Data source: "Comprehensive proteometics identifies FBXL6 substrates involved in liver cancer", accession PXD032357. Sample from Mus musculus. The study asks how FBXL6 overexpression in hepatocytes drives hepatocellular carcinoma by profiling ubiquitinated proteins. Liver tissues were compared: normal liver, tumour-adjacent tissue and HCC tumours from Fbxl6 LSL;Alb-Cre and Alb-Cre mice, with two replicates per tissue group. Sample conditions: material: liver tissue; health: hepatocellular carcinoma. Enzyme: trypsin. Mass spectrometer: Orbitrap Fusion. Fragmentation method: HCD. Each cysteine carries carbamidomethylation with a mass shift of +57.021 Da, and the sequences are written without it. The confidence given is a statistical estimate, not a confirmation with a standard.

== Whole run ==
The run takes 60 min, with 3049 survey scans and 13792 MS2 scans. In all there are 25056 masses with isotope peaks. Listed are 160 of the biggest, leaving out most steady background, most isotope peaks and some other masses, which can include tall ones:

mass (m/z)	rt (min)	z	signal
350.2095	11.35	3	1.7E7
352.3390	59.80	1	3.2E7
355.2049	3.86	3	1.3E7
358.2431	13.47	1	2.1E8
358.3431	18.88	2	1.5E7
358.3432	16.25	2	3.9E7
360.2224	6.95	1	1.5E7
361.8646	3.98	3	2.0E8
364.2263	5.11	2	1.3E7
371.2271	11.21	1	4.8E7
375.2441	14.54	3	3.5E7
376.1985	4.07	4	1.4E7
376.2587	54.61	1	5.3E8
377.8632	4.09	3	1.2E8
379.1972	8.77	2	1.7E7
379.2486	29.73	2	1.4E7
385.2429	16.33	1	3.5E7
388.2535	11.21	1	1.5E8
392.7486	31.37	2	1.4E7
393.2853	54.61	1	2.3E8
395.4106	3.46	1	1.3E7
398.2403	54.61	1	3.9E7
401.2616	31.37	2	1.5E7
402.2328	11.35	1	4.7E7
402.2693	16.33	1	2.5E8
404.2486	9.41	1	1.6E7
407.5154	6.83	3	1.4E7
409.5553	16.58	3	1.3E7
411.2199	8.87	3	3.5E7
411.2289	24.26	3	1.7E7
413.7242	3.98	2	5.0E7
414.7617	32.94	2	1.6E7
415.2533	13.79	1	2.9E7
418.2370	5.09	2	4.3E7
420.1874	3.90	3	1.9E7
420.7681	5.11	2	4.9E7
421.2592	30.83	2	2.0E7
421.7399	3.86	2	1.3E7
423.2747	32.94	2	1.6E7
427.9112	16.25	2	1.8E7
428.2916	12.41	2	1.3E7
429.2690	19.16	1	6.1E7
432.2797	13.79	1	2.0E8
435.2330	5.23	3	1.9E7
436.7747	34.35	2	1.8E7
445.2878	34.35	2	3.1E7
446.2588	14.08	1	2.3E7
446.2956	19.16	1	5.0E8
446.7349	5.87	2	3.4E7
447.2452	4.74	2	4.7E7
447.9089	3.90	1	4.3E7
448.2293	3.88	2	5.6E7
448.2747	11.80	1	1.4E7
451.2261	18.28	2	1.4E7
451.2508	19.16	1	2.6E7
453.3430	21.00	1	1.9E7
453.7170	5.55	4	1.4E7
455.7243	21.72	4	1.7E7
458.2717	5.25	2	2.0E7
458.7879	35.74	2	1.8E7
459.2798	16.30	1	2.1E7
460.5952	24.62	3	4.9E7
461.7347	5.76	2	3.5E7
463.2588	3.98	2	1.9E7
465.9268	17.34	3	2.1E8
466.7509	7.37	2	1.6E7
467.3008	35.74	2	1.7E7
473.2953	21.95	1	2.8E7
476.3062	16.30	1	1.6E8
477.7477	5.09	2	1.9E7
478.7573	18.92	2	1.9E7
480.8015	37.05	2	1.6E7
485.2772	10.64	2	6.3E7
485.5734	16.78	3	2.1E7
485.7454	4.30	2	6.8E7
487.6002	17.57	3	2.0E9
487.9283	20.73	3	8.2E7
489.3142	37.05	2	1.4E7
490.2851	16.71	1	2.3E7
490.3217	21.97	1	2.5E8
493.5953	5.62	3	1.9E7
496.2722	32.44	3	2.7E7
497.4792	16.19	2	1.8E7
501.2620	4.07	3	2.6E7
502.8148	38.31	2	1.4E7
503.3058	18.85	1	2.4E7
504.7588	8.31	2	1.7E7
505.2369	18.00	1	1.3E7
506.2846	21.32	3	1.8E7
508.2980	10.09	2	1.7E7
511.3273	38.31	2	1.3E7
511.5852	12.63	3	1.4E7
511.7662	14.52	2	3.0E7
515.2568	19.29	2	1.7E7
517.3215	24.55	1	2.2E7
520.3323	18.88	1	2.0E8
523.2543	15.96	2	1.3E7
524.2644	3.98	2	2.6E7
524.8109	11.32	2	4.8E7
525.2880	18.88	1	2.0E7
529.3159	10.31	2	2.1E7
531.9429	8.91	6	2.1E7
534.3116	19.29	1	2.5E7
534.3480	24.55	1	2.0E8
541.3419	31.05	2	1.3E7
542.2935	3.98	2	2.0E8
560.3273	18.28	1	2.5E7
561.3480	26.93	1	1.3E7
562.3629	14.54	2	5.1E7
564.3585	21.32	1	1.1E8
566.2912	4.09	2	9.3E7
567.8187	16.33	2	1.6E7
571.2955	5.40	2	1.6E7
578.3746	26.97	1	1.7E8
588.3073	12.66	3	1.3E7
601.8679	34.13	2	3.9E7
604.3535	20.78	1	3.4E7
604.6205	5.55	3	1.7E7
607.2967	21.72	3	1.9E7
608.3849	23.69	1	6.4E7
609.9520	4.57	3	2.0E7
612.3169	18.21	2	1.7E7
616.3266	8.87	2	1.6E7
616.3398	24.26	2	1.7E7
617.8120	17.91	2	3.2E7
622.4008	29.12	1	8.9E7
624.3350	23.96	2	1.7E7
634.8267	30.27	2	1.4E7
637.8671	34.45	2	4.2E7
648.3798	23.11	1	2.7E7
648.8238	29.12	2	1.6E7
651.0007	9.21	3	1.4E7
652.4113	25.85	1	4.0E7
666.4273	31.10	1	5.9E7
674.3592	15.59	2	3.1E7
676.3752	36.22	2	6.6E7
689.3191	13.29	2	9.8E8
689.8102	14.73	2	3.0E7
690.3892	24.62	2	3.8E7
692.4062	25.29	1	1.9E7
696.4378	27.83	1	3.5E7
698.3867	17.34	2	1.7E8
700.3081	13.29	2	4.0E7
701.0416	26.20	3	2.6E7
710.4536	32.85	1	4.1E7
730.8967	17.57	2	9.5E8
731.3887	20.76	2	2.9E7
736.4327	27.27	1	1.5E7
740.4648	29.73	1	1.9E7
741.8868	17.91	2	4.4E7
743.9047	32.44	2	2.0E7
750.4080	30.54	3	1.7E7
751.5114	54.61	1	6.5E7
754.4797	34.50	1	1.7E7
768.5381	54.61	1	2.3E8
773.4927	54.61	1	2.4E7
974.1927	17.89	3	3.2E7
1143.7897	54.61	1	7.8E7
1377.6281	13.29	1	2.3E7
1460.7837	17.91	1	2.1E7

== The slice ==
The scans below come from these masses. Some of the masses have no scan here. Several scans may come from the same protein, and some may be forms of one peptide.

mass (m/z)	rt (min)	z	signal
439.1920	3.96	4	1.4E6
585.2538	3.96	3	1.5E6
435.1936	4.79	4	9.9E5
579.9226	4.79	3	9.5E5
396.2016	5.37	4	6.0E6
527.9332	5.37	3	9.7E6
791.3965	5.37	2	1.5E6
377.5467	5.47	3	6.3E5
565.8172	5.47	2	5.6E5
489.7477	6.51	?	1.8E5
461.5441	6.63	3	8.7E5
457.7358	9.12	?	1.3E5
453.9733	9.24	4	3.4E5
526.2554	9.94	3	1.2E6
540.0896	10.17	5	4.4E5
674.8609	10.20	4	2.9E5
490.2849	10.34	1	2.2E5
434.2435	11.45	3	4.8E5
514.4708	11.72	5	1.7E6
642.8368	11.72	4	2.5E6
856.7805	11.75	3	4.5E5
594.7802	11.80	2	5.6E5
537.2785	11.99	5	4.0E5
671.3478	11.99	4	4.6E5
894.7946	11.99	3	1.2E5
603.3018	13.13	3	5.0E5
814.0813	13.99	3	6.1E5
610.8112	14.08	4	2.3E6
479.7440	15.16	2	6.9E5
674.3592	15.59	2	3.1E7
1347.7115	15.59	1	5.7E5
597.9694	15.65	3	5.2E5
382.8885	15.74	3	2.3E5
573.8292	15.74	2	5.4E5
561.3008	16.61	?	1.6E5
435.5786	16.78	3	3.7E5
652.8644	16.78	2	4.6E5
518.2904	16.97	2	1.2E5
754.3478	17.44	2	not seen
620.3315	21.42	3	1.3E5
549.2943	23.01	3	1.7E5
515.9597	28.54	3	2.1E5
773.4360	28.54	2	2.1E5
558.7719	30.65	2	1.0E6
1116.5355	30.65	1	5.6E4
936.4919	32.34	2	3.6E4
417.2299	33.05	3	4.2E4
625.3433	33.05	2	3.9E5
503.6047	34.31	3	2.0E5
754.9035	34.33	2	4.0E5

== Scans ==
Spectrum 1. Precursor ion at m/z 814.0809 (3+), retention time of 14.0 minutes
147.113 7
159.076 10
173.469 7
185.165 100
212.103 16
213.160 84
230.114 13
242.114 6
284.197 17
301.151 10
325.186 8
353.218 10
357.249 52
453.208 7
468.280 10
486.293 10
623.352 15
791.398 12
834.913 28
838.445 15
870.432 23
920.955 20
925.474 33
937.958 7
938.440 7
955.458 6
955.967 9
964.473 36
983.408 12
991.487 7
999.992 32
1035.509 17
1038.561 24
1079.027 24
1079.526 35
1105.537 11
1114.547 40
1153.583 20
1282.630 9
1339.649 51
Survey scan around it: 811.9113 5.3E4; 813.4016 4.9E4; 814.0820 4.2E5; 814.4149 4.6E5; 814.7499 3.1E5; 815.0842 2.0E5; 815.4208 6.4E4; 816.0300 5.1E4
Peak annotations:
  147.113 y1
  357.249 y3
  486.293 y4
  623.352 y5
  838.445 y7
  925.474 y8
  1038.561 y9
  1153.583 y10
  1282.630 y11
  1339.649 y12
  791.398 y13^2
  834.913 y14^2
  870.432 y15^2
  920.955 y16^2
  964.473 y17^2
  999.992 y18^2
  1035.509 y19^2
  1079.027 y20^2
  1114.547 y21^2
  213.160 b2
  284.197 b3
  468.280 y4-18
  955.458 y17-18^2
  955.967 y17-17^2
  991.487 y18-17^2
  1105.537 y21-18^2
  353.218 b4-18
  185.165 a2
  159.076 AS internal
  212.103 ASA-18 internal
  230.114 ASA internal
  301.151 ASAA internal
  1079.526 y20^2 iso1
First choice: VLASAASTASK[GG]GEDLSSQHEPLK, very high, 99%
From: Solute carrier organic anion transporter family member 2B1 (Slco2b1, Q8BXB6)

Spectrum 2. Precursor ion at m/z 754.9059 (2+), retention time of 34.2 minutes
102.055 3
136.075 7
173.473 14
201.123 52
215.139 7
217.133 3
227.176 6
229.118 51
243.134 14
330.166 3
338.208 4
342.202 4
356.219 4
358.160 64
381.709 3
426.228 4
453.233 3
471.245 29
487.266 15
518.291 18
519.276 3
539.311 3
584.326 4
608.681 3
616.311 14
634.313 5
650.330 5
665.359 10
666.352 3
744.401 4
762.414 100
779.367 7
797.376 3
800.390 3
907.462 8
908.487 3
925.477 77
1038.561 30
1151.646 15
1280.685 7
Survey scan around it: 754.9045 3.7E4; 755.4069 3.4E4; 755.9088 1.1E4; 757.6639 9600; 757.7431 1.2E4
Peak annotations:
  518.291 y3
  665.359 y4
  762.414 y5
  381.709 y5^2
  925.477 y6
  1038.561 y7
  1151.646 y8
  1280.685 y9
  229.118 b2
  358.160 b3
  471.245 b4
  584.326 b5
  744.401 y5-18
  907.462 y6-18
  453.233 b4-18
  201.123 a2
  330.166 a3
  215.139 LE-28 internal
  227.176 LL internal
  243.134 LE internal
  338.208 LEL-18 internal
  356.219 LEL internal
  487.266 PFK[GG] internal
  616.311 PFK[GG]E internal
  650.330 YPFK[GG] internal
  102.055 immonium E
  136.075 immonium Y
First choice: DLELLYPFK[GG]EK, high, 90% or DLELLYPFKEK[GG], very low, 5%
From: Epoxide hydrolase 1 (Ephx1, Q9D379)

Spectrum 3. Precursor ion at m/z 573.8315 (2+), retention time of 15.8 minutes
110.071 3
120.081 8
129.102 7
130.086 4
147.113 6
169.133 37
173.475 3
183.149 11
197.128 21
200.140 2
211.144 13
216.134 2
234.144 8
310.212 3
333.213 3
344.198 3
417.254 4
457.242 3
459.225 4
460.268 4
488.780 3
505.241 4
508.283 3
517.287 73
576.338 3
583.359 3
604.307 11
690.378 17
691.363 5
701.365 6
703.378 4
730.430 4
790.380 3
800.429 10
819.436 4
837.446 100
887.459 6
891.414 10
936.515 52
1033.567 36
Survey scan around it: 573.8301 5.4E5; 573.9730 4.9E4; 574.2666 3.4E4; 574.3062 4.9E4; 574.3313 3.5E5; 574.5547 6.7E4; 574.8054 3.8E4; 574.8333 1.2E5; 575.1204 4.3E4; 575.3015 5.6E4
Peak annotations:
  147.113 y1
  234.144 y2
  333.213 y3
  690.378 y5
  837.446 y6
  936.515 y7
  1033.567 y8
  517.287 y8^2
  211.144 b2
  310.212 b3
  129.102 y1-18
  130.086 y1-17
  216.134 y2-18
  819.436 y6-18
  508.283 y8-18^2
  183.149 a2
  169.133 PV-28 internal
  197.128 PV internal
  344.198 PVF internal
  457.242 DK[GG]V internal
  459.225 PVFD internal
  505.241 FDK[GG] internal
  604.307 VFDK[GG] internal
  701.365 PVFDK[GG] internal
  800.429 PVFDK[GG]V internal
  120.081 immonium F
First choice: IPVFDK[GG]VSK, very high, 99%
From: a variant or close relative of Cytochrome P450 2C40 (Cyp2c40, P56657)

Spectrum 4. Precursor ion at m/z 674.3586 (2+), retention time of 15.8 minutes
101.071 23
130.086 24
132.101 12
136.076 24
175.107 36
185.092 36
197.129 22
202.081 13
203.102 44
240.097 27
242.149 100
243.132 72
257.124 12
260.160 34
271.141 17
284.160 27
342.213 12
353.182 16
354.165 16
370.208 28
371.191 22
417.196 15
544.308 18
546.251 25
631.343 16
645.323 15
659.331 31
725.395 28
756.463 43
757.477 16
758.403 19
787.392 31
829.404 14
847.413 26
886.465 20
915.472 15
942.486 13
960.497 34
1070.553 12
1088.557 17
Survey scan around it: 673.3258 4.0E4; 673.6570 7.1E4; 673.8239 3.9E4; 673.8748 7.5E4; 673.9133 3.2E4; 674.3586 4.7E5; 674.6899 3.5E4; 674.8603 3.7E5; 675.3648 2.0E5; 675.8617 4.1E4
Peak annotations:
  132.101 y1
  260.160 y2
  203.102 b2
  544.308 b4
  631.343 b5
  847.413 b7
  960.497 b8
  1088.557 b9
  242.149 y2-18
  243.132 y2-17
  370.208 y3-18
  371.191 y3-17
  185.092 b2-18
  284.160 b3-18
  829.404 b7-18
  942.486 b8-18
  1070.553 b9-18
  175.107 a2
  257.124 QQ internal
  342.213 VK[GG] internal
  417.196 SSEL internal
  546.251 K[GG]SSE internal
  101.071 immonium Q
First choice: TTVK[GG]SSELQQL, very high, 99%
From: Solute carrier organic anion transporter family member 2B1 (Slco2b1, Q8BXB6)

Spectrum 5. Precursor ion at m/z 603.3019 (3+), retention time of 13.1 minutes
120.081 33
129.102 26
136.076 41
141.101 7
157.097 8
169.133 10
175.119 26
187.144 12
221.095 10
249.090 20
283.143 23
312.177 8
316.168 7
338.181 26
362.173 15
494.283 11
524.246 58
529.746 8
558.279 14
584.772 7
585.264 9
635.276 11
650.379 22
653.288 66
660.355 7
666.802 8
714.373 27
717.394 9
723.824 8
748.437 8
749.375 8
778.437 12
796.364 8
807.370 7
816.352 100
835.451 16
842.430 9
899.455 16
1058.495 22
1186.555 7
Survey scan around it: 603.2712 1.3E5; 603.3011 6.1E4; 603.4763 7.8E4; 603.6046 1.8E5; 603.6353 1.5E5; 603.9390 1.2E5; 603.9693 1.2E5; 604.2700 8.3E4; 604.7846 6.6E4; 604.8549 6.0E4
Peak annotations:
  175.119 y1
  312.177 y2
  558.279 y4
  714.373 y6
  842.430 y7
  899.455 y8
  749.375 y12^2
  796.364 b5
  494.283 y4-64
  778.437 y7-64
  835.451 y8-64
  283.143 a2
  120.081 immonium F
  136.076 immonium Y
First choice: FYK[GG]ENLGQGVM[Oxidation]VHR, very high, 99%
From: Epoxide hydrolase 1 (Ephx1, Q9D379)

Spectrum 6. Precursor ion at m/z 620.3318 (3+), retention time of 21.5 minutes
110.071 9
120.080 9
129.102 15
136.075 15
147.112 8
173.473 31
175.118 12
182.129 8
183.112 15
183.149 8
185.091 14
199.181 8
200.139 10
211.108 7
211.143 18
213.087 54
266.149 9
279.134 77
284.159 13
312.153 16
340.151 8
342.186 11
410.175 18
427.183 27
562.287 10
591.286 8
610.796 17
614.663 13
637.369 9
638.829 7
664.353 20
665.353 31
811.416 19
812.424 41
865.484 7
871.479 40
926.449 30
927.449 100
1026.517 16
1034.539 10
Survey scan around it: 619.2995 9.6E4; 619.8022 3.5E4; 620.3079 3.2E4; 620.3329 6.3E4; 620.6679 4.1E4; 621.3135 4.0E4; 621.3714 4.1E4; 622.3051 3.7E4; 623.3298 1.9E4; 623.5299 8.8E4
Peak annotations:
  147.112 y1
  637.369 y4
  871.479 y6
  1034.539 y7
  638.829 y9^2
  129.102 y1-18
  211.108 b2-17
  340.151 b3-17
  200.139 a2
  614.663 precursor-17^3
  110.071 immonium H
  120.080 immonium F
  136.075 immonium Y
First choice: QVEILNQYPHFK[GG]TK, high, 90%
From: Epoxide hydrolase 1 (Ephx1, Q9D379)

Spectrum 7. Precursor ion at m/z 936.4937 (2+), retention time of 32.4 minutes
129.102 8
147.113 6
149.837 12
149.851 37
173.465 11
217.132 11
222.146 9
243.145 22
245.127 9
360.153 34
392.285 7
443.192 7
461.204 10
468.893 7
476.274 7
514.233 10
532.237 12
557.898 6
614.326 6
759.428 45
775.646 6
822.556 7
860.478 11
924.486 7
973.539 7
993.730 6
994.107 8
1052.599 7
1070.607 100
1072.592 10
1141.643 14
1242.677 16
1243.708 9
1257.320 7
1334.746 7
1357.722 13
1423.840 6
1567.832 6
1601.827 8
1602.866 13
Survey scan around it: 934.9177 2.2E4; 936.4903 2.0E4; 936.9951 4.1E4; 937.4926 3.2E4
Peak annotations:
  147.113 y1
  476.274 y4
  759.428 y7
  860.478 y8
  973.539 y9
  1070.607 y10
  1141.643 y11
  1242.677 y12
  1357.722 y13
  1601.827 y15
  129.102 y1-18
  1052.599 y10-18
  217.132 PF-28 internal
  245.127 PF internal
  360.153 PFD internal
  461.204 PFDT internal
  532.237 PFDTA internal
First choice: GGGVPFDTAPLTPSVTEVK, very high, 99%
From: DNA excision repair protein ERCC-5 (Ercc5, P35689)

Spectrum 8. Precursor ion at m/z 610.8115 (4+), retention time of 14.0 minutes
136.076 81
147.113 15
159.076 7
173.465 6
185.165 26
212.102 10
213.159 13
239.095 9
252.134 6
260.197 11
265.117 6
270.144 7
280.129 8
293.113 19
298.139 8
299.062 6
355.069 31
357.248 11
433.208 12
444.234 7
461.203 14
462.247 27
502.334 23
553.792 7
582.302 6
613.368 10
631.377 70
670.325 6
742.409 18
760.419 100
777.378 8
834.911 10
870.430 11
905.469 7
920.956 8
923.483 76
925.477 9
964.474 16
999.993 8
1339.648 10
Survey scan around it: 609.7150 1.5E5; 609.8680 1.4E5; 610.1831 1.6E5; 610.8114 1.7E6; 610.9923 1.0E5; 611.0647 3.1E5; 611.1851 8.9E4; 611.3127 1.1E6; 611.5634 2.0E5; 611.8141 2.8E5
Same neutral mass as scan 1, at another charge and at about the same time. The peaks in common include that scan's y3, y8, y12, y14^2, y15^2, y16^2, y17^2 and y18^2.
Peak annotations:
  147.113 y1
  260.197 y2
  357.248 y3
  925.477 y8
  1339.648 y12
  670.325 y12^2
  834.911 y14^2
  870.430 y15^2
  920.956 y16^2
  964.474 y17^2
  999.993 y18^2
  213.159 b2
  185.165 a2
First choice: VLASAASTASK[GG]GEDLSSQHEPLK, very high, 99%
From: Solute carrier organic anion transporter family member 2B1 (Slco2b1, Q8BXB6)

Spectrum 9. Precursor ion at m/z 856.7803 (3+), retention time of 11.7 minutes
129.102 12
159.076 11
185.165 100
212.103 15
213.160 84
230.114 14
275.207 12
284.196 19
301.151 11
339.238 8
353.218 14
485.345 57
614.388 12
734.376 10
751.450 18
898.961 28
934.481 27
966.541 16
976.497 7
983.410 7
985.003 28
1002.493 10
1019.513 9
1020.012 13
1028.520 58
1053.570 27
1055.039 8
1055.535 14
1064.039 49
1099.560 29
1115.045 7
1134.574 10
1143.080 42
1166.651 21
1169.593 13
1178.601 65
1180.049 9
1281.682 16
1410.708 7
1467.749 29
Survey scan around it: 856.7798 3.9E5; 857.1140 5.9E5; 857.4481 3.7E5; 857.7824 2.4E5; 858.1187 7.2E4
Against scan 1, the neutral mass is about 128.10 Da heavier. Recurring here: that scan's b2 and b3. Moved by the same mass: scan 1's y1 to 275.207 (y2 here), y3 to 485.345 (y4 here), y4 to 614.388 (y5 here), y5 to 751.450 (y6 here), y7 to 966.541 (y8 here).
Peak annotations:
  275.207 y2
  485.345 y4
  614.388 y5
  751.450 y6
  966.541 y8
  1053.570 y9
  1166.651 y10
  1281.682 y11
  1410.708 y12
  1467.749 y13
  734.376 y13^2
  898.961 y15^2
  934.481 y16^2
  985.003 y17^2
  1028.520 y18^2
  1064.039 y19^2
  1099.560 y20^2
  1143.080 y21^2
  1178.601 y22^2
  213.160 b2
  284.196 b3
  129.102 y1-18
  976.497 y17-17^2
  1019.513 y18-18^2
  1020.012 y18-17^2
  1055.039 y19-18^2
  1055.535 y19-17^2
  1134.574 y21-17^2
  1169.593 y22-18^2
  353.218 b4-18
  185.165 a2
  159.076 AS internal
  212.103 ASA-18 internal
  230.114 ASA internal
  301.151 ASAA internal
  339.238 PLK internal
First choice: VLASAASTASK[GG]GEDLSSQHEPLKK, very high, 99%
From: Solute carrier organic anion transporter family member 2B1 (Slco2b1, Q8BXB6)

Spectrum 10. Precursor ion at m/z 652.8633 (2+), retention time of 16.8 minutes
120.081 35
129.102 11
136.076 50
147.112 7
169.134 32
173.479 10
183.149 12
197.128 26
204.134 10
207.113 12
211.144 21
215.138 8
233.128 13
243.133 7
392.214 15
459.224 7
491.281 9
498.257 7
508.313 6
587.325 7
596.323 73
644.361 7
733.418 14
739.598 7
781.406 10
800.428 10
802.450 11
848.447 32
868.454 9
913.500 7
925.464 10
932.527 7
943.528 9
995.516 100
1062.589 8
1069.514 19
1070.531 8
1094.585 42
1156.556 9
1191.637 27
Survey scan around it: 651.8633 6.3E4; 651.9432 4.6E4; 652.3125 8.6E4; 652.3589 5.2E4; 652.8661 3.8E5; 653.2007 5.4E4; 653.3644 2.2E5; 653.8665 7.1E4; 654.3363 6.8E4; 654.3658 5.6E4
Peak annotations:
  147.112 y1
  204.134 y2
  392.214 y4
  491.281 y5
  733.418 y6
  848.447 y7
  995.516 y8
  498.257 y8^2
  1094.585 y9
  1191.637 y10
  596.323 y10^2
  211.144 b2
  129.102 y1-18
  183.149 a2
  169.134 PV-28 internal
  197.128 PV internal
  459.224 PVFD internal
  800.428 PVFDK[GG]V internal
  120.081 immonium F
First choice: IPVFDK[GG]VSTGK, very high, 99%
From: Cytochrome P450 2C40 (Cyp2c40, P56657)

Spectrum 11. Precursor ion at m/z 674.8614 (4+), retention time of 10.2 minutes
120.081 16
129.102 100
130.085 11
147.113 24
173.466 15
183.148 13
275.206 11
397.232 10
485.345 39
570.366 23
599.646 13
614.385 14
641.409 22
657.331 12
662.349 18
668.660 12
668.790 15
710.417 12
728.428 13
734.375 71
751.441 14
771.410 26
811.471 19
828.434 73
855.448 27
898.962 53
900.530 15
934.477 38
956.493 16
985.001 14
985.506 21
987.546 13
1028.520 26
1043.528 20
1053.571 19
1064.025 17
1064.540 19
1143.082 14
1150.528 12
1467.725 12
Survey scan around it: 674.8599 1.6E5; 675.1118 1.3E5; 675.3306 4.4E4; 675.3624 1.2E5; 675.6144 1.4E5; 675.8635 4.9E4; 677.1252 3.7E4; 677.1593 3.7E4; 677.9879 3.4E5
Relative to scan 9, the neutral mass is about 128.10 Da heavier. Recurring here: that scan's y13, y13^2, y15^2, y16^2, y17^2, y18^2, y19^2 and y21^2.
Peak annotations:
  147.113 y1
  275.206 y2
  485.345 y4
  614.385 y5
  751.441 y6
  1053.571 y9
  1467.725 y13
  734.375 y13^2
  855.448 y14^2
  898.962 y15^2
  599.646 y15^3
  934.477 y16^2
  985.001 y17^2
  1028.520 y18^2
  1064.025 y19^2
  1143.082 y21^2
  570.366 b6
  641.409 b7
  728.428 b8
  900.530 b10
  987.546 b11
  129.102 y1-18
  130.085 y1-17
  710.417 b8-18
  811.471 b9-18
  985.506 y17^2 iso1
First choice: KVLASAASTASK[GG]GEDLSSQHEPLKK, very high, 99%
From: Solute carrier organic anion transporter family member 2B1 (Slco2b1, Q8BXB6)

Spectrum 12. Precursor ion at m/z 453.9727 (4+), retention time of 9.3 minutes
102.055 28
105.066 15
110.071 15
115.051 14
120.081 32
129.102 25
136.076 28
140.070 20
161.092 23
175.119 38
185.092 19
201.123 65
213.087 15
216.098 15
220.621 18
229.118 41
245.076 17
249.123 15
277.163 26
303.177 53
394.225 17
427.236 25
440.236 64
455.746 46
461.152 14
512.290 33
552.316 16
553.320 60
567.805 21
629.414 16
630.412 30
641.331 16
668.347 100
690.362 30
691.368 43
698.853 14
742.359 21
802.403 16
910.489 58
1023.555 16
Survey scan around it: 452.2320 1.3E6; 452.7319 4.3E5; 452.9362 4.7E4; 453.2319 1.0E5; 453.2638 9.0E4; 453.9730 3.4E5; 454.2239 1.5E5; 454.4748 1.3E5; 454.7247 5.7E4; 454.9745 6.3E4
Peak annotations:
  175.119 y1
  303.177 y2
  440.236 y3
  220.621 y3^2
  553.320 y4
  277.163 y4^2
  668.347 y5
  910.489 y6
  455.746 y6^2
  512.290 y7^2
  641.331 y9^2
  742.359 y11^2
  229.118 b2
  567.805 y8-18^2
  201.123 a2
  245.076 DE internal
  461.152 SDEE internal
  102.055 immonium E
  110.071 immonium H
First choice: VETSDEEIK[GG]DLHQR, very high, 99%
From: Epoxide hydrolase 1 (Ephx1, Q9D379)

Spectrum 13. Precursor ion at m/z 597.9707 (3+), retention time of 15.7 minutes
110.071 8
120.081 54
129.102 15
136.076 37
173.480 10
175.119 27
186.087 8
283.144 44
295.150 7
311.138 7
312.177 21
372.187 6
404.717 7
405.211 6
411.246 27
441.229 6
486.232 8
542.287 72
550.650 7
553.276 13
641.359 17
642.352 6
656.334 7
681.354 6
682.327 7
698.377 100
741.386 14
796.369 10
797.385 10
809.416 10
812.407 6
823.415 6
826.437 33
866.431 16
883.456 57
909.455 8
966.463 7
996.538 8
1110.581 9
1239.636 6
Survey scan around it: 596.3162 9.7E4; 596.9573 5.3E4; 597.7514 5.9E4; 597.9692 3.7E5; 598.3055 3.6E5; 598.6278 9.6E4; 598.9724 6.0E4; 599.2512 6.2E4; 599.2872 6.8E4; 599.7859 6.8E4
Relative to scan 5, this peptide measures about 15.99 Da lighter. Shared peaks include that scan's b5, y1 and y2. Moved by the same mass, divided by the ion's charge: that scan's y4 to 542.287, y6 to 698.377, y7 to 826.437, y8 to 883.456, y12^2 to 741.386.
Peak annotations:
  175.119 y1
  312.177 y2
  411.246 y3
  542.287 y4
  641.359 y5
  698.377 y6
  826.437 y7
  883.456 y8
  996.538 y9
  1110.581 y10
  1239.636 y11
  741.386 y12^2
  311.138 b2
  553.276 b3
  682.327 b4
  796.369 b5
  909.455 b6
  966.463 b7
  295.150 y2-17
  681.354 y6-17
  809.416 y7-17
  405.211 y7-17^2
  866.431 y8-17
  283.144 a2
  186.087 GQ internal
  372.187 K[GG]E internal
  486.232 K[GG]EN internal
  110.071 immonium H
  120.081 immonium F
  136.076 immonium Y
First choice: FYK[GG]ENLGQGVMVHR, very high, 99%
From: Epoxide hydrolase 1 (Ephx1, Q9D379)

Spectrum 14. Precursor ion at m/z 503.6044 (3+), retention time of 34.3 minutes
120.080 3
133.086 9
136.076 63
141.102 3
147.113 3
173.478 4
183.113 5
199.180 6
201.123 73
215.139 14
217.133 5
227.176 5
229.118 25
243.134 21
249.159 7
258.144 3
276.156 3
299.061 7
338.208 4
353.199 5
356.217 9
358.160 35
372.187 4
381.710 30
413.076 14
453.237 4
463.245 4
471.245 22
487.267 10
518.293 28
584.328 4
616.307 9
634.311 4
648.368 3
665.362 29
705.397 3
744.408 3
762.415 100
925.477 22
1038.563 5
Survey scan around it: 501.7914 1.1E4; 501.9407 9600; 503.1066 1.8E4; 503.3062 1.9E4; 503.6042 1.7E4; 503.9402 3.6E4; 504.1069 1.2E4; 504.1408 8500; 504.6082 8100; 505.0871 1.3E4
Same neutral mass as scan 2, in a different charge state and at about the same time. Recurring here: scan 2's b4, b5, y3, y4, y5, y5^2, y6 and y7.
Peak annotations:
  147.113 y1
  276.156 y2
  518.293 y3
  665.362 y4
  762.415 y5
  381.710 y5^2
  925.477 y6
  463.245 y6^2
  1038.563 y7
  229.118 b2
  358.160 b3
  471.245 b4
  584.328 b5
  258.144 y2-18
  744.408 y5-18
  453.237 b4-18
  201.123 a2
  199.180 LL-28 internal
  215.139 LE-28 internal
  227.176 LL internal
  243.134 LE internal
  338.208 LEL-18 internal
  356.217 LEL internal
  372.187 K[GG]E internal
  487.267 PFK[GG] internal
  616.307 PFK[GG]E internal
  120.080 immonium F
  136.076 immonium Y
First choice: DLELLYPFK[GG]EK, very high, 99%
From: Epoxide hydrolase 1 (Ephx1, Q9D379)

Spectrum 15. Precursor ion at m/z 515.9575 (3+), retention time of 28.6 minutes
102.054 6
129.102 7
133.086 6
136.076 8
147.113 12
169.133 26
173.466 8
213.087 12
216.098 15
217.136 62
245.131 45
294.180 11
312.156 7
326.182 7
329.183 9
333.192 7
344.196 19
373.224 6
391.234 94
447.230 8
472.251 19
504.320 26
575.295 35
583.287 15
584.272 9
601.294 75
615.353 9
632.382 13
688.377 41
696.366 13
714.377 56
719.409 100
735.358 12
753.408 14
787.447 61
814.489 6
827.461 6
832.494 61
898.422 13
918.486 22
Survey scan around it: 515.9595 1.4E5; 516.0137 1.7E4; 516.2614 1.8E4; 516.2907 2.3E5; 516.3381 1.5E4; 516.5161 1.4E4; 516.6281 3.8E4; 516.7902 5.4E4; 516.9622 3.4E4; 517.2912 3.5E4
Peak annotations:
  147.113 y1
  294.180 y2
  391.234 y3
  504.320 y4
  632.382 y5
  719.409 y6
  832.494 y7
  344.196 b2
  472.251 b3
  601.294 b4
  714.377 b5
  827.461 b6
  129.102 y1-18
  373.224 y3-18
  615.353 y5-17
  814.489 y7-18
  326.182 b2-18
  583.287 b4-18
  584.272 b4-17
  696.366 b5-18
  216.098 SQ internal
  329.183 LSQ internal
  102.054 immonium E
First choice: K[GG]TQEILSQLPFK, very high, 99%
From: Glutaredoxin-1 (Glrx, Q9QUH0)

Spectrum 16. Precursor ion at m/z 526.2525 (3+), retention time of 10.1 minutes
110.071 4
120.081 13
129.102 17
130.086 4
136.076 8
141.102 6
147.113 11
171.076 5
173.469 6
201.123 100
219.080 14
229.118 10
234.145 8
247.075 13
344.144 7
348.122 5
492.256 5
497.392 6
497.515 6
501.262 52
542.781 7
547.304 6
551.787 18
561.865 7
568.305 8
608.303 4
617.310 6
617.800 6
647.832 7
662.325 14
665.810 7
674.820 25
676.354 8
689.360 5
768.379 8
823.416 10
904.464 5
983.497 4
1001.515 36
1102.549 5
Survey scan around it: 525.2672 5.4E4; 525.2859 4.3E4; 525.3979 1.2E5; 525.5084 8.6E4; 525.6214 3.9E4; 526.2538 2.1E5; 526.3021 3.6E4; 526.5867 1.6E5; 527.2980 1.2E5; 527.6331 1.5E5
Peak annotations:
  147.113 y1
  234.145 y2
  662.325 y6
  904.464 y7
  1001.515 y8
  501.262 y8^2
  551.787 y9^2
  617.310 y10^2
  674.820 y11^2
  229.118 b2
  344.144 b3
  129.102 y1-18
  130.086 y1-17
  983.497 y8-18
  492.256 y8-18^2
  542.781 y9-18^2
  608.303 y10-18^2
  665.810 y11-18^2
  201.123 a2
  219.080 DM-28 internal
  247.075 DM internal
  348.122 DMT internal
  768.379 PK[GG]HSGF internal
  110.071 immonium H
  120.081 immonium F
First choice: DIDMTPK[GG]HSGFSK, very high, 99%
From: Cytochrome P450 2C40 (Cyp2c40, P56657)

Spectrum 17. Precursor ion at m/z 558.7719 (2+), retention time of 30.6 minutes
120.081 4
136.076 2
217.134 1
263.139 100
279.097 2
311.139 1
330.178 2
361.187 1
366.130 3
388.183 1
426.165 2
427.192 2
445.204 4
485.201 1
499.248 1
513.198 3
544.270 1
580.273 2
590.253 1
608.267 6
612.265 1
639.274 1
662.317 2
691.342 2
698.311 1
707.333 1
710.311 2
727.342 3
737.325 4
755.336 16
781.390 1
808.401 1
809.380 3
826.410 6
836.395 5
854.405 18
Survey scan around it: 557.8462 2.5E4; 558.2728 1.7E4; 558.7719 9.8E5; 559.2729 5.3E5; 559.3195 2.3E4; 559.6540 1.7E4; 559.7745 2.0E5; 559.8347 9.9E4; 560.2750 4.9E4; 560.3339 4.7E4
Peak annotations:
  263.139 y2
  330.178 b2
  445.204 b3
  608.267 b4
  755.336 b5
  854.405 b6
  427.192 b3-18
  590.253 b4-18
  737.325 b5-18
  836.395 b6-18
  580.273 a4
  727.342 a5
  826.410 a6
  279.097 DY internal
  311.139 YF internal
  366.130 SDY internal
  426.165 DYF internal
  513.198 SDYF internal
  120.081 immonium F
  136.076 immonium Y
First choice: K[GG]SDYFVPF, very high, 99%
From: Cytochrome P450 2C40 (Cyp2c40, P56657)

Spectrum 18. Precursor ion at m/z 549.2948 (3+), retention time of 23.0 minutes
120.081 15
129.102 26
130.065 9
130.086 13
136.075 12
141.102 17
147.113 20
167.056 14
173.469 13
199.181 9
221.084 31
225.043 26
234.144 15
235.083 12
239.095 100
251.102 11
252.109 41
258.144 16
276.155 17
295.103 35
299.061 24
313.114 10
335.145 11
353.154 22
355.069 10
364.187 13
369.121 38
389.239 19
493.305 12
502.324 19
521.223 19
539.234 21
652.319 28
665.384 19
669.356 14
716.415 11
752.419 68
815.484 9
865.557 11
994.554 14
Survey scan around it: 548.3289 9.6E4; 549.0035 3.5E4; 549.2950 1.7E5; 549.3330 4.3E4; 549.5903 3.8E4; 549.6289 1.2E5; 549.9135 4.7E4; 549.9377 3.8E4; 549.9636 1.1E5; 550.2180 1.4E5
Peak annotations:
  147.113 y1
  276.155 y2
  389.239 y3
  502.324 y4
  665.384 y5
  752.419 y6
  994.554 y7
  252.109 b2
  353.154 b3
  539.234 b4
  652.319 b5
  129.102 y1-18
  130.086 y1-17
  258.144 y2-18
  235.083 b2-17
  335.145 b3-18
  521.223 b4-18
  251.102 SY internal
  364.187 SYL internal
  136.075 immonium Y
First choice: NHTWIK[GG]SYLLEK, very high, 99%
From: a variant or close relative of Cytochrome P450 2C40 (Cyp2c40, P56657)

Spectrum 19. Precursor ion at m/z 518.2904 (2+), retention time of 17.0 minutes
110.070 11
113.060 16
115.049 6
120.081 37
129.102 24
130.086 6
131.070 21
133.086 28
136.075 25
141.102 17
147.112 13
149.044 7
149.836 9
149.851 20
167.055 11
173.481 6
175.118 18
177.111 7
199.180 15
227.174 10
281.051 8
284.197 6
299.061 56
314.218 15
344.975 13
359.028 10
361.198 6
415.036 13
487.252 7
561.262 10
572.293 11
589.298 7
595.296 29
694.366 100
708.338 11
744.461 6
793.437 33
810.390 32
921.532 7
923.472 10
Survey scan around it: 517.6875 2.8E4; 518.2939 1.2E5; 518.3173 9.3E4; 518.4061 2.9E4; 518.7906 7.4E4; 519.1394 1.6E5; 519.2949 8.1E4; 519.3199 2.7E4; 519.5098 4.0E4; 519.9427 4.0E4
Peak annotations:
  175.118 y1
  361.198 y2
  595.296 y4
  694.366 y5
  793.437 y6
  314.218 a2
  120.081 immonium F
First choice: K[GG]VVSFWR, very high, 99%
From: Epoxide hydrolase 1 (Ephx1, Q9D379)

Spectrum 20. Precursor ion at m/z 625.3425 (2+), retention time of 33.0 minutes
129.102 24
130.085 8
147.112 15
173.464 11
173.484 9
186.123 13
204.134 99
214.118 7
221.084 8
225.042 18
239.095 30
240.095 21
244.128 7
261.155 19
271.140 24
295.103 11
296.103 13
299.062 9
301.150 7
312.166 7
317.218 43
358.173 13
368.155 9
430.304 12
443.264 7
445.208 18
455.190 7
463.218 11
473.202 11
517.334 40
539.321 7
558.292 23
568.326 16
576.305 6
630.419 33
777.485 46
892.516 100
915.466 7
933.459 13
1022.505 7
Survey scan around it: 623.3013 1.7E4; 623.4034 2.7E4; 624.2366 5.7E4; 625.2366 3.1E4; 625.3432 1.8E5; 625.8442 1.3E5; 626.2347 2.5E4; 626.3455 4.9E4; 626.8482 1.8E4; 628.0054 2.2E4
Peak annotations:
  147.112 y1
  204.134 y2
  317.218 y3
  430.304 y4
  517.334 y5
  630.419 y6
  777.485 y7
  892.516 y8
  358.173 b2
  473.202 b3
  933.459 b7
  129.102 y1-18
  130.085 y1-17
  186.123 y2-18
  455.190 b3-18
  915.466 b7-18
  445.208 a3
  463.218 DFLS internal
First choice: DK[GG]DFLSLIGK, very high, 99%
From: Cytochrome P450 2C40 (Cyp2c40, P56657)

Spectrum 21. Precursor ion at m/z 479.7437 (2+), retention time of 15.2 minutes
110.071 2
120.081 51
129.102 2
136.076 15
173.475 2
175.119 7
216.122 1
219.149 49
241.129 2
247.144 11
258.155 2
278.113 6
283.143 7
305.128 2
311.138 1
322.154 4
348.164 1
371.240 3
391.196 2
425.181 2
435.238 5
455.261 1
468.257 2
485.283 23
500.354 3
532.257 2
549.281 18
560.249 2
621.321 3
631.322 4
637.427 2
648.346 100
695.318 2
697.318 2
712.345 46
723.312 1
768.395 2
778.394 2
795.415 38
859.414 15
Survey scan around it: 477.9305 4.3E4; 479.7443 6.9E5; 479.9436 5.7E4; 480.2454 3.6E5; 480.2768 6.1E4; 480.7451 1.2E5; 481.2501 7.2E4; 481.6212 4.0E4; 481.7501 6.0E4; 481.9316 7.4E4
Peak annotations:
  175.119 y1
  322.154 y2
  435.238 y3
  549.281 y4
  712.345 y5
  859.414 y6
  247.144 b2
  258.155 y2-64
  305.128 y2-17
  371.240 y3-64
  485.283 y4-64
  532.257 y4-17
  648.346 y5-64
  695.318 y5-17
  348.164 y5-17^2
  795.415 y6-64
  219.149 a2
  278.113 YN internal
  283.143 FY-28 internal
  311.138 FY internal
  391.196 YNI internal
  425.181 FYN internal
  120.081 immonium F
  136.076 immonium Y
First choice: VFYNIM[Oxidation]R, very high, 99%
From: Epoxide hydrolase 1 (Ephx1, Q9D379)

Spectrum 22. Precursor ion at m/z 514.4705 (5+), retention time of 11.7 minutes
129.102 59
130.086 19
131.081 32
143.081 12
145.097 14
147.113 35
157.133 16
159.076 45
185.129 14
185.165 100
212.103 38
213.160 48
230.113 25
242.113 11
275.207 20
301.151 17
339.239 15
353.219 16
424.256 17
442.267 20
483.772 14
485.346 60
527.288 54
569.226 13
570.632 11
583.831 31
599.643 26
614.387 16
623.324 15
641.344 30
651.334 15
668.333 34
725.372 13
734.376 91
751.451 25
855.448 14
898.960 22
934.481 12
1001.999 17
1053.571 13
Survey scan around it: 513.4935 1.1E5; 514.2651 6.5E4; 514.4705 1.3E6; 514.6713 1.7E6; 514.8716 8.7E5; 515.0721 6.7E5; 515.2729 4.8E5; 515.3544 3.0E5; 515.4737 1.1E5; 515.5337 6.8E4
Same neutral mass as scan 9, at another charge and at about the same time. Recurring here: that scan's y2, y4, y5, y6, y9, y13^2, y15^2 and y16^2.
Peak annotations:
  147.113 y1
  275.207 y2
  485.346 y4
  614.387 y5
  751.451 y6
  483.772 y8^2
  1053.571 y9
  527.288 y9^2
  583.831 y10^2
  641.344 y11^2
  734.376 y13^2
  855.448 y14^2
  570.632 y14^3
  898.960 y15^2
  599.643 y15^3
  934.481 y16^2
  623.324 y16^3
  213.160 b2
  442.267 b5
  129.102 y1-18
  130.086 y1-17
  725.372 y13-18^2
  353.219 b4-18
  424.256 b5-18
  185.165 a2
  131.081 AS-28 internal
  143.081 AA internal
  157.133 LA-28 internal
  159.076 AS internal
  185.129 LA internal
  212.103 ASA-18 internal
  230.113 ASA internal
  301.151 ASAA internal
  339.239 PLK internal
First choice: VLASAASTASK[GG]GEDLSSQHEPLKK, very high, 99%
From: Solute carrier organic anion transporter family member 2B1 (Slco2b1, Q8BXB6)

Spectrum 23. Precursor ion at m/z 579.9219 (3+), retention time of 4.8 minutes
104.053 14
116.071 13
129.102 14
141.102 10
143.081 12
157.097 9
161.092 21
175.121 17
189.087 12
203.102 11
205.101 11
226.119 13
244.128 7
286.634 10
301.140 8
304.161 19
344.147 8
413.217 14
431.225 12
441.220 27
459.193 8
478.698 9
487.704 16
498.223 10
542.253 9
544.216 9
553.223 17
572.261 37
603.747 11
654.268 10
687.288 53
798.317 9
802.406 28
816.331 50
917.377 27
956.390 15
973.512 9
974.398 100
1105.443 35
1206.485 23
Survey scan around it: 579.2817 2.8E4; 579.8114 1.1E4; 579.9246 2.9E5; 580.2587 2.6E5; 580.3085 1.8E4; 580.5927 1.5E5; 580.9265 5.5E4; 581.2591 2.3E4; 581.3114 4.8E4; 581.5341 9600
Peak annotations:
  175.121 y1
  304.161 y2
  441.220 y3
  572.261 y4
  286.634 y4^2
  687.288 y5
  344.147 y5^2
  816.331 y6
  917.377 y7
  459.193 y7^2
  974.398 y8
  487.704 y8^2
  1105.443 y9
  553.223 y9^2
  1206.485 y10
  603.747 y10^2
  654.268 y11^2
  189.087 b2
  431.225 b3
  798.317 y6-18
  956.390 y8-18
  478.698 y8-18^2
  544.216 y9-18^2
  413.217 b3-18
  161.092 a2
  203.102 TT internal
  104.053 immonium M
First choice: STK[GG]TTMGTEDMHER, very high, 99%
From: Solute carrier organic anion transporter family member 2B1 (Slco2b1, Q8BXB6)

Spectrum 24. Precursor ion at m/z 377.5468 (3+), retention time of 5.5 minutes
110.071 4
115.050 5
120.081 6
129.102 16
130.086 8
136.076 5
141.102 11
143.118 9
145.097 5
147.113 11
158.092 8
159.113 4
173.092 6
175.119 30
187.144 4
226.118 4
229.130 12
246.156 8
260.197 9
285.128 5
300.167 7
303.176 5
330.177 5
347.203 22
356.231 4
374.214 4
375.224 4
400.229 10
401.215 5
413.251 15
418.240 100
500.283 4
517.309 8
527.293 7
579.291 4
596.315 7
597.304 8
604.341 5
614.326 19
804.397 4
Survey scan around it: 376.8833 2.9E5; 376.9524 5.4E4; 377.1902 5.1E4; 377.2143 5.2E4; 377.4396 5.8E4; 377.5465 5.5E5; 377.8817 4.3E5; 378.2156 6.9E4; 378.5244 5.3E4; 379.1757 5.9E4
Peak annotations:
  175.119 y1
  246.156 y2
  347.203 y3
  418.240 y4
  517.309 y5
  604.341 y6
  300.167 b2
  413.251 b3
  527.293 b4
  614.326 b5
  158.092 y1-17
  229.130 y2-17
  330.177 y3-17
  400.229 y4-18
  401.215 y4-17
  500.283 y5-17
  596.315 b5-18
  597.304 b5-17
  145.097 AT-28 internal
  173.092 AT internal
First choice: K[GG]GLNSVATAR, very high, 99%
From: Epoxide hydrolase 1 (Ephx1, Q9D379)

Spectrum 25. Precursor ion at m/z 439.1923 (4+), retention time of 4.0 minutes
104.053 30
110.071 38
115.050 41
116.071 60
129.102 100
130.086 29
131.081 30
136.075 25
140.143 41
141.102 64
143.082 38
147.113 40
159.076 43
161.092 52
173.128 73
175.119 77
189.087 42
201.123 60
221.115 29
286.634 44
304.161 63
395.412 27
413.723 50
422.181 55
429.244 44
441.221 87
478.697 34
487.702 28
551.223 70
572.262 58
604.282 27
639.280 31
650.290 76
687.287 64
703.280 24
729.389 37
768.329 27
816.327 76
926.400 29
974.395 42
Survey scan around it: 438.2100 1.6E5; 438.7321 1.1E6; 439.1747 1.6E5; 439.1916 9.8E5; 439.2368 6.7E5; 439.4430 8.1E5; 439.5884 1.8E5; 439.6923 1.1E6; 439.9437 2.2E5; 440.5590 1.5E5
Against scan 23, the neutral mass is about 16.00 Da heavier. The peaks in common include scan 23's y2, y3, y4, y4^2, y5, y6, y8 and y8^2.
Peak annotations:
  175.119 y1
  304.161 y2
  441.221 y3
  221.115 y3^2
  572.262 y4
  286.634 y4^2
  687.287 y5
  816.327 y6
  974.395 y8
  487.702 y8^2
  189.087 b2
  478.697 y8-18^2
  161.092 a2
  131.081 GT-28 internal
  159.076 GT internal
  104.053 immonium M
  110.071 immonium H
First choice: STK[GG]TTM[Oxidation]GTEDMHER, very high, 99%
From: Solute carrier organic anion transporter family member 2B1 (Slco2b1, Q8BXB6)

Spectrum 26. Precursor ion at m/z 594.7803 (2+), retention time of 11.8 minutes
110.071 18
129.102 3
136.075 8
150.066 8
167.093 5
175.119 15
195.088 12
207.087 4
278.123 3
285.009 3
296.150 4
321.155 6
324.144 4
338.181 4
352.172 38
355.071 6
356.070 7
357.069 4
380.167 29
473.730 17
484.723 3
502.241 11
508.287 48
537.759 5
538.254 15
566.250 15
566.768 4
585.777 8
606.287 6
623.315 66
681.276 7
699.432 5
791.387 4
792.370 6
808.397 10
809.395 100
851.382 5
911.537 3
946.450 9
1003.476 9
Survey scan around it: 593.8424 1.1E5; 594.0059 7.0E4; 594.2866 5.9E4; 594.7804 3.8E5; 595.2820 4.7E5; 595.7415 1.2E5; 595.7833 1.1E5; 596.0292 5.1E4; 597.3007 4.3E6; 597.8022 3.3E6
Peak annotations: -
First choice: not identified

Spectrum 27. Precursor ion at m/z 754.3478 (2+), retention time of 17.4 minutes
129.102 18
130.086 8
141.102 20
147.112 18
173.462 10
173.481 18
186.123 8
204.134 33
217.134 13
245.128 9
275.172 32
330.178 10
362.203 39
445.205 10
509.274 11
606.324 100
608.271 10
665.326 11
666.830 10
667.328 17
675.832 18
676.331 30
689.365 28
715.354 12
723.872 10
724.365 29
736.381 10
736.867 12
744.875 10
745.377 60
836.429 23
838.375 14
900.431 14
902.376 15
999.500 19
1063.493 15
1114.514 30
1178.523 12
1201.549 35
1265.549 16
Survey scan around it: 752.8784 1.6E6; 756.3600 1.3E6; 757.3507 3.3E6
Peak annotations:
  147.112 y1
  204.134 y2
  275.172 y3
  362.203 y4
  509.274 y5
  606.324 y6
  900.431 y8
  1063.493 y9
  1178.523 y10
  1265.549 y11
  330.178 b2
  445.205 b3
  608.271 b4
  902.376 b6
  129.102 y1-18
  130.086 y1-17
  186.123 y2-18
  689.365 y7-64
  836.429 y8-64
  999.500 y9-64
  1201.549 y11-64
  838.375 b6-64
  217.134 PF-28 internal
  245.128 PF internal
First choice: K[GG]SDYFM[Oxidation]PFSAGK, very high, 99%
From: a variant or close relative of Cytochrome P450 2C40 (Cyp2c40, P56657)

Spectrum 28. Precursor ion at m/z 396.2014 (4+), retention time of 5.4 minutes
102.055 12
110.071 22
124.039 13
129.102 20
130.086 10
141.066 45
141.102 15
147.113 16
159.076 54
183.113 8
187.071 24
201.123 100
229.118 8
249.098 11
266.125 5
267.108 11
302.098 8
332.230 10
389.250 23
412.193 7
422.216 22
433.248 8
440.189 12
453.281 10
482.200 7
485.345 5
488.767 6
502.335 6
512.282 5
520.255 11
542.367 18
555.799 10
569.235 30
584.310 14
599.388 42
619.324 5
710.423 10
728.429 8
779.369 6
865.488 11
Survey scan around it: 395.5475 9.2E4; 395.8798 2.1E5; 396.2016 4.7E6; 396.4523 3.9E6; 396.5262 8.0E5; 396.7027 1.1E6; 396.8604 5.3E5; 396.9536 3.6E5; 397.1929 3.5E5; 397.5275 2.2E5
Peak annotations:
  147.113 y1
  389.250 y2
  502.335 y3
  599.388 y4
  728.429 y5
  865.488 y6
  433.248 y6^2
  584.310 y9^2
  187.071 b2
  302.098 b3
  129.102 y1-18
  130.086 y1-17
  710.423 y5-18
  488.767 y7-17^2
  159.076 a2
  440.189 SSQH internal
  453.281 PLK[GG] internal
  482.200 SQHE internal
  102.055 immonium E
  110.071 immonium H
First choice: GEDLSSQHEPLK[GG]K, very high, 99%
From: Solute carrier organic anion transporter family member 2B1 (Slco2b1, Q8BXB6)

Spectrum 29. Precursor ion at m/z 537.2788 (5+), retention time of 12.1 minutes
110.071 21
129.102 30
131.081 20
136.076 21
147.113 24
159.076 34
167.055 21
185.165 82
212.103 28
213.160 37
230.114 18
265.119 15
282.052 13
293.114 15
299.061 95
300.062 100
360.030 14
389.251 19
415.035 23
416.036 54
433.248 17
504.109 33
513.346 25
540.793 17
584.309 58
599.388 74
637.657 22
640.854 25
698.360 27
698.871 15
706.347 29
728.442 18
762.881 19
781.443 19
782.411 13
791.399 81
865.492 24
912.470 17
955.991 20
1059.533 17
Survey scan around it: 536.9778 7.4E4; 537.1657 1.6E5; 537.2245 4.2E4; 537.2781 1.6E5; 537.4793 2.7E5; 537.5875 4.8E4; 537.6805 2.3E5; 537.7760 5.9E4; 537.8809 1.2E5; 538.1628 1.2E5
Against scan 9, this peptide measures about 114.04 Da heavier. Recurring here: scan 9's b2. Moved by the same mass, divided by the ion's charge: that scan's y2 to 389.251, y4 to 599.388, y6 to 865.492, y13^2 to 791.399, y15^2 to 955.991.
Peak annotations:
  147.113 y1
  389.251 y2
  599.388 y4
  865.492 y6
  433.248 y6^2
  540.793 y8^2
  584.309 y9^2
  640.854 y10^2
  698.360 y11^2
  762.881 y12^2
  791.399 y13^2
  912.470 y14^2
  955.991 y15^2
  637.657 y15^3
  213.160 b2
  129.102 y1-18
  185.165 a2
  131.081 AS-28 internal
  159.076 AS internal
  212.103 ASA-18 internal
  230.114 ASA internal
  110.071 immonium H
First choice: VLASAASTASK[GG]GEDLSSQHEPLK[GG]K, high, 85% or something else, very low, 15%
From: Solute carrier organic anion transporter family member 2B1 (Slco2b1, Q8BXB6)

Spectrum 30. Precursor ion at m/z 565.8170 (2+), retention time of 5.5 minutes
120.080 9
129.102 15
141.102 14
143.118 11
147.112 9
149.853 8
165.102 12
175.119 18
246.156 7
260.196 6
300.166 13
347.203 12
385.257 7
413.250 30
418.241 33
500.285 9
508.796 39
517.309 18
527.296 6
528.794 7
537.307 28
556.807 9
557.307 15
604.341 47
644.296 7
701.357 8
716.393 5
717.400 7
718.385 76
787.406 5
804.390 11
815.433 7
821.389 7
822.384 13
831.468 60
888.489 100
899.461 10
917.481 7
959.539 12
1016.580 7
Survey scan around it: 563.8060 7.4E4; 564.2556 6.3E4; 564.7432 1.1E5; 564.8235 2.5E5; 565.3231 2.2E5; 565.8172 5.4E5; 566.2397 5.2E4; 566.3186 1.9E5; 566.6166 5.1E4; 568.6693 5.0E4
Same neutral mass as scan 24, in a different charge state and at about the same time. Recurring here: that scan's b3, b4, y1, y2, y3, y4, y5 and y6.
Peak annotations:
  175.119 y1
  246.156 y2
  347.203 y3
  418.241 y4
  517.309 y5
  604.341 y6
  718.385 y7
  831.468 y8
  888.489 y9
  300.166 b2
  413.250 b3
  527.296 b4
  500.285 y5-17
  701.357 y7-17
  385.257 a3
  556.807 precursor-18^2
  557.307 precursor-17^2
First choice: K[GG]GLNSVATAR, very high, 99%
From: Epoxide hydrolase 1 (Ephx1, Q9D379)

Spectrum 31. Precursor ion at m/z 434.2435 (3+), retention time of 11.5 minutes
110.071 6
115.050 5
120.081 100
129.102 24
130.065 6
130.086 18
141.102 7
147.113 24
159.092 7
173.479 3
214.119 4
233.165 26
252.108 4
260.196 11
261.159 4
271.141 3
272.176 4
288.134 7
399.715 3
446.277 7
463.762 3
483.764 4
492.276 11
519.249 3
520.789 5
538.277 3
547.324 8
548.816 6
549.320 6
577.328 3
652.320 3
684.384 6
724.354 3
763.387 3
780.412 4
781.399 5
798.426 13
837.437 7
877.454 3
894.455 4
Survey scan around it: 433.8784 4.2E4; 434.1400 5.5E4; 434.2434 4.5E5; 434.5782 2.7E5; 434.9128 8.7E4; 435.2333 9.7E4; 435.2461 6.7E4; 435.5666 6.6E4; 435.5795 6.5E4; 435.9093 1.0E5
Peak annotations:
  147.113 y1
  260.196 y2
  446.277 y3
  547.324 y4
  684.384 y5
  798.426 y6
  399.715 y6^2
  520.789 y7^2
  577.328 y8^2
  261.159 b2
  129.102 y1-18
  130.086 y1-17
  780.412 y6-18
  781.399 y6-17
  837.437 b6-18
  233.165 a2
  252.108 NH internal
  288.134 TW internal
  538.277 HTWI internal
  110.071 immonium H
  120.081 immonium F
  159.092 immonium W
First choice: FLK[GG]NHTWIK, very high, 99%
From: a variant or close relative of Cytochrome P450 2C40 (Cyp2c40, P56657)

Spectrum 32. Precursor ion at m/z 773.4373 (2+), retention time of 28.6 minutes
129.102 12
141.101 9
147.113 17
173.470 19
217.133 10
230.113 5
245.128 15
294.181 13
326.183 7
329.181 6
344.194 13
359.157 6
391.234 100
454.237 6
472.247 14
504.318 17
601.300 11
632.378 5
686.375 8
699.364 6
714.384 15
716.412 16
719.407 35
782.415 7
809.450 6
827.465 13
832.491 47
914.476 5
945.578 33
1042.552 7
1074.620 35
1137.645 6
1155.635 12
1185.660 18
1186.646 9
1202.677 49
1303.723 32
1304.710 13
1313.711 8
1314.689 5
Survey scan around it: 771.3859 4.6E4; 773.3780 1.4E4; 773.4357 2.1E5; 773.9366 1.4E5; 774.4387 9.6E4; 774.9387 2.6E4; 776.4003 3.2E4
The same neutral mass as scan 15, in a different charge state and at about the same time. Shared peaks include scan 15's b6, y1, y2, y3, y4, y5, y6 and y7.
Peak annotations:
  147.113 y1
  294.181 y2
  391.234 y3
  504.318 y4
  632.378 y5
  719.407 y6
  832.491 y7
  945.578 y8
  1074.620 y9
  1202.677 y10
  1303.723 y11
  344.194 b2
  472.247 b3
  714.384 b5
  827.465 b6
  1042.552 b8
  1155.635 b9
  129.102 y1-18
  1185.660 y10-17
  326.183 b2-18
  454.237 b3-18
  809.450 b6-18
  217.133 PF-28 internal
  230.113 TQ internal
  245.128 PF internal
  329.181 LSQ internal
  359.157 TQE internal
First choice: K[GG]TQEILSQLPFK, very high, 99%
From: Glutaredoxin-1 (Glrx, Q9QUH0)

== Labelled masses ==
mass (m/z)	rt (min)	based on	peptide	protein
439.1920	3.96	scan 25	STK[GG]TTM[Oxidation]GTEDMHER	Slco2b1
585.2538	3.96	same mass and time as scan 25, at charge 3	STK[GG]TTM[Oxidation]GTEDMHER	Slco2b1
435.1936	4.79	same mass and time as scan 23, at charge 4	STK[GG]TTMGTEDMHER	Slco2b1
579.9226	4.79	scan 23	STK[GG]TTMGTEDMHER	Slco2b1
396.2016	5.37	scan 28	GEDLSSQHEPLK[GG]K	Slco2b1
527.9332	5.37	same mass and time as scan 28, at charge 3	GEDLSSQHEPLK[GG]K	Slco2b1
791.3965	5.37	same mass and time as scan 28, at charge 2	GEDLSSQHEPLK[GG]K	Slco2b1
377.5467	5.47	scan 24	K[GG]GLNSVATAR	Ephx1
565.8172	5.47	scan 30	K[GG]GLNSVATAR	Ephx1
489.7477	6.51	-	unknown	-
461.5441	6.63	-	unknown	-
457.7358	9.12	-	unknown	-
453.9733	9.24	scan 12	VETSDEEIK[GG]DLHQR	Ephx1
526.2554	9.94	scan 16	DIDMTPK[GG]HSGFSK	Cyp2c40
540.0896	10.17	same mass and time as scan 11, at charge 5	KVLASAASTASK[GG]GEDLSSQHEPLKK	Slco2b1
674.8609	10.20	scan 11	KVLASAASTASK[GG]GEDLSSQHEPLKK	Slco2b1
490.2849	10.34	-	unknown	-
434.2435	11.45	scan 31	FLK[GG]NHTWIK	a variant or close relative of Cyp2c40
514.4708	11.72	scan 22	VLASAASTASK[GG]GEDLSSQHEPLKK	Slco2b1
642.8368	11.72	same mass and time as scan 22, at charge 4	VLASAASTASK[GG]GEDLSSQHEPLKK	Slco2b1
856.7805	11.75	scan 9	VLASAASTASK[GG]GEDLSSQHEPLKK	Slco2b1
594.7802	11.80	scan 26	unknown	-
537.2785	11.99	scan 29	VLASAASTASK[GG]GEDLSSQHEPLK[GG]K	Slco2b1
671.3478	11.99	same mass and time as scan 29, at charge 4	VLASAASTASK[GG]GEDLSSQHEPLK[GG]K	Slco2b1
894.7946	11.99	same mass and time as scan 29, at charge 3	VLASAASTASK[GG]GEDLSSQHEPLK[GG]K	Slco2b1
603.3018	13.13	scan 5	FYK[GG]ENLGQGVM[Oxidation]VHR	Ephx1
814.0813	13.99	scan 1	VLASAASTASK[GG]GEDLSSQHEPLK	Slco2b1
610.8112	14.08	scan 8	VLASAASTASK[GG]GEDLSSQHEPLK	Slco2b1
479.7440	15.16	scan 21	VFYNIM[Oxidation]R	Ephx1
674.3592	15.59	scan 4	TTVK[GG]SSELQQL	Slco2b1
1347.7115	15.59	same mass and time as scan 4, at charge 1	TTVK[GG]SSELQQL	Slco2b1
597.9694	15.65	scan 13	FYK[GG]ENLGQGVMVHR	Ephx1
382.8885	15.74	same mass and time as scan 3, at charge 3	IPVFDK[GG]VSK	a variant or close relative of Cyp2c40
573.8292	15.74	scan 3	IPVFDK[GG]VSK	a variant or close relative of Cyp2c40
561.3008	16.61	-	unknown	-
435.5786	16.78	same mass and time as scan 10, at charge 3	IPVFDK[GG]VSTGK	Cyp2c40
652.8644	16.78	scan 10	IPVFDK[GG]VSTGK	Cyp2c40
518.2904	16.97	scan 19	K[GG]VVSFWR	Ephx1
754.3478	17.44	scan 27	K[GG]SDYFM[Oxidation]PFSAGK	a variant or close relative of Cyp2c40
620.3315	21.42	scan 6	QVEILNQYPHFK[GG]TK	Ephx1
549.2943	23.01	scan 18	NHTWIK[GG]SYLLEK	a variant or close relative of Cyp2c40
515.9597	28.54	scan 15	K[GG]TQEILSQLPFK	Glrx
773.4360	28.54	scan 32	K[GG]TQEILSQLPFK	Glrx
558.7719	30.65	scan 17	K[GG]SDYFVPF	Cyp2c40
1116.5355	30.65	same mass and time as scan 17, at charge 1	K[GG]SDYFVPF	Cyp2c40
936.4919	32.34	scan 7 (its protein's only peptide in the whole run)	GGGVPFDTAPLTPSVTEVK	Ercc5 (rests on one peptide)
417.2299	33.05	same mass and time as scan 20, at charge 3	DK[GG]DFLSLIGK	Cyp2c40
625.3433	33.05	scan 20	DK[GG]DFLSLIGK	Cyp2c40
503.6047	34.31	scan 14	DLELLYPFK[GG]EK	Ephx1
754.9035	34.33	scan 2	DLELLYPFK[GG]EK (site uncertain)	Ephx1

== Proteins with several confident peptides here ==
- Scans 1, 4, 8, 9, 11, 22, 23, 25, 28 and 29: 6 peptides of Solute carrier organic anion transporter family member 2B1 (Slco2b1, Q8BXB6). These scans cover residues 5-18, 305-329 and 673-683 of its 683 residues.
- Scans 2, 5, 6, 12, 13, 14, 19, 21, 24 and 30: 7 peptides of Epoxide hydrolase 1 (Ephx1, Q9D379). These scans cover residues 53-66, 92-98, 106-119, 197-206, 278-295 and 373-386 of its 455 residues.
- Scans 3, 10, 16, 17, 18, 20, 27 and 31: 8 peptides of Cytochrome P450 2C40 (Cyp2c40, P56657) or of its close relatives.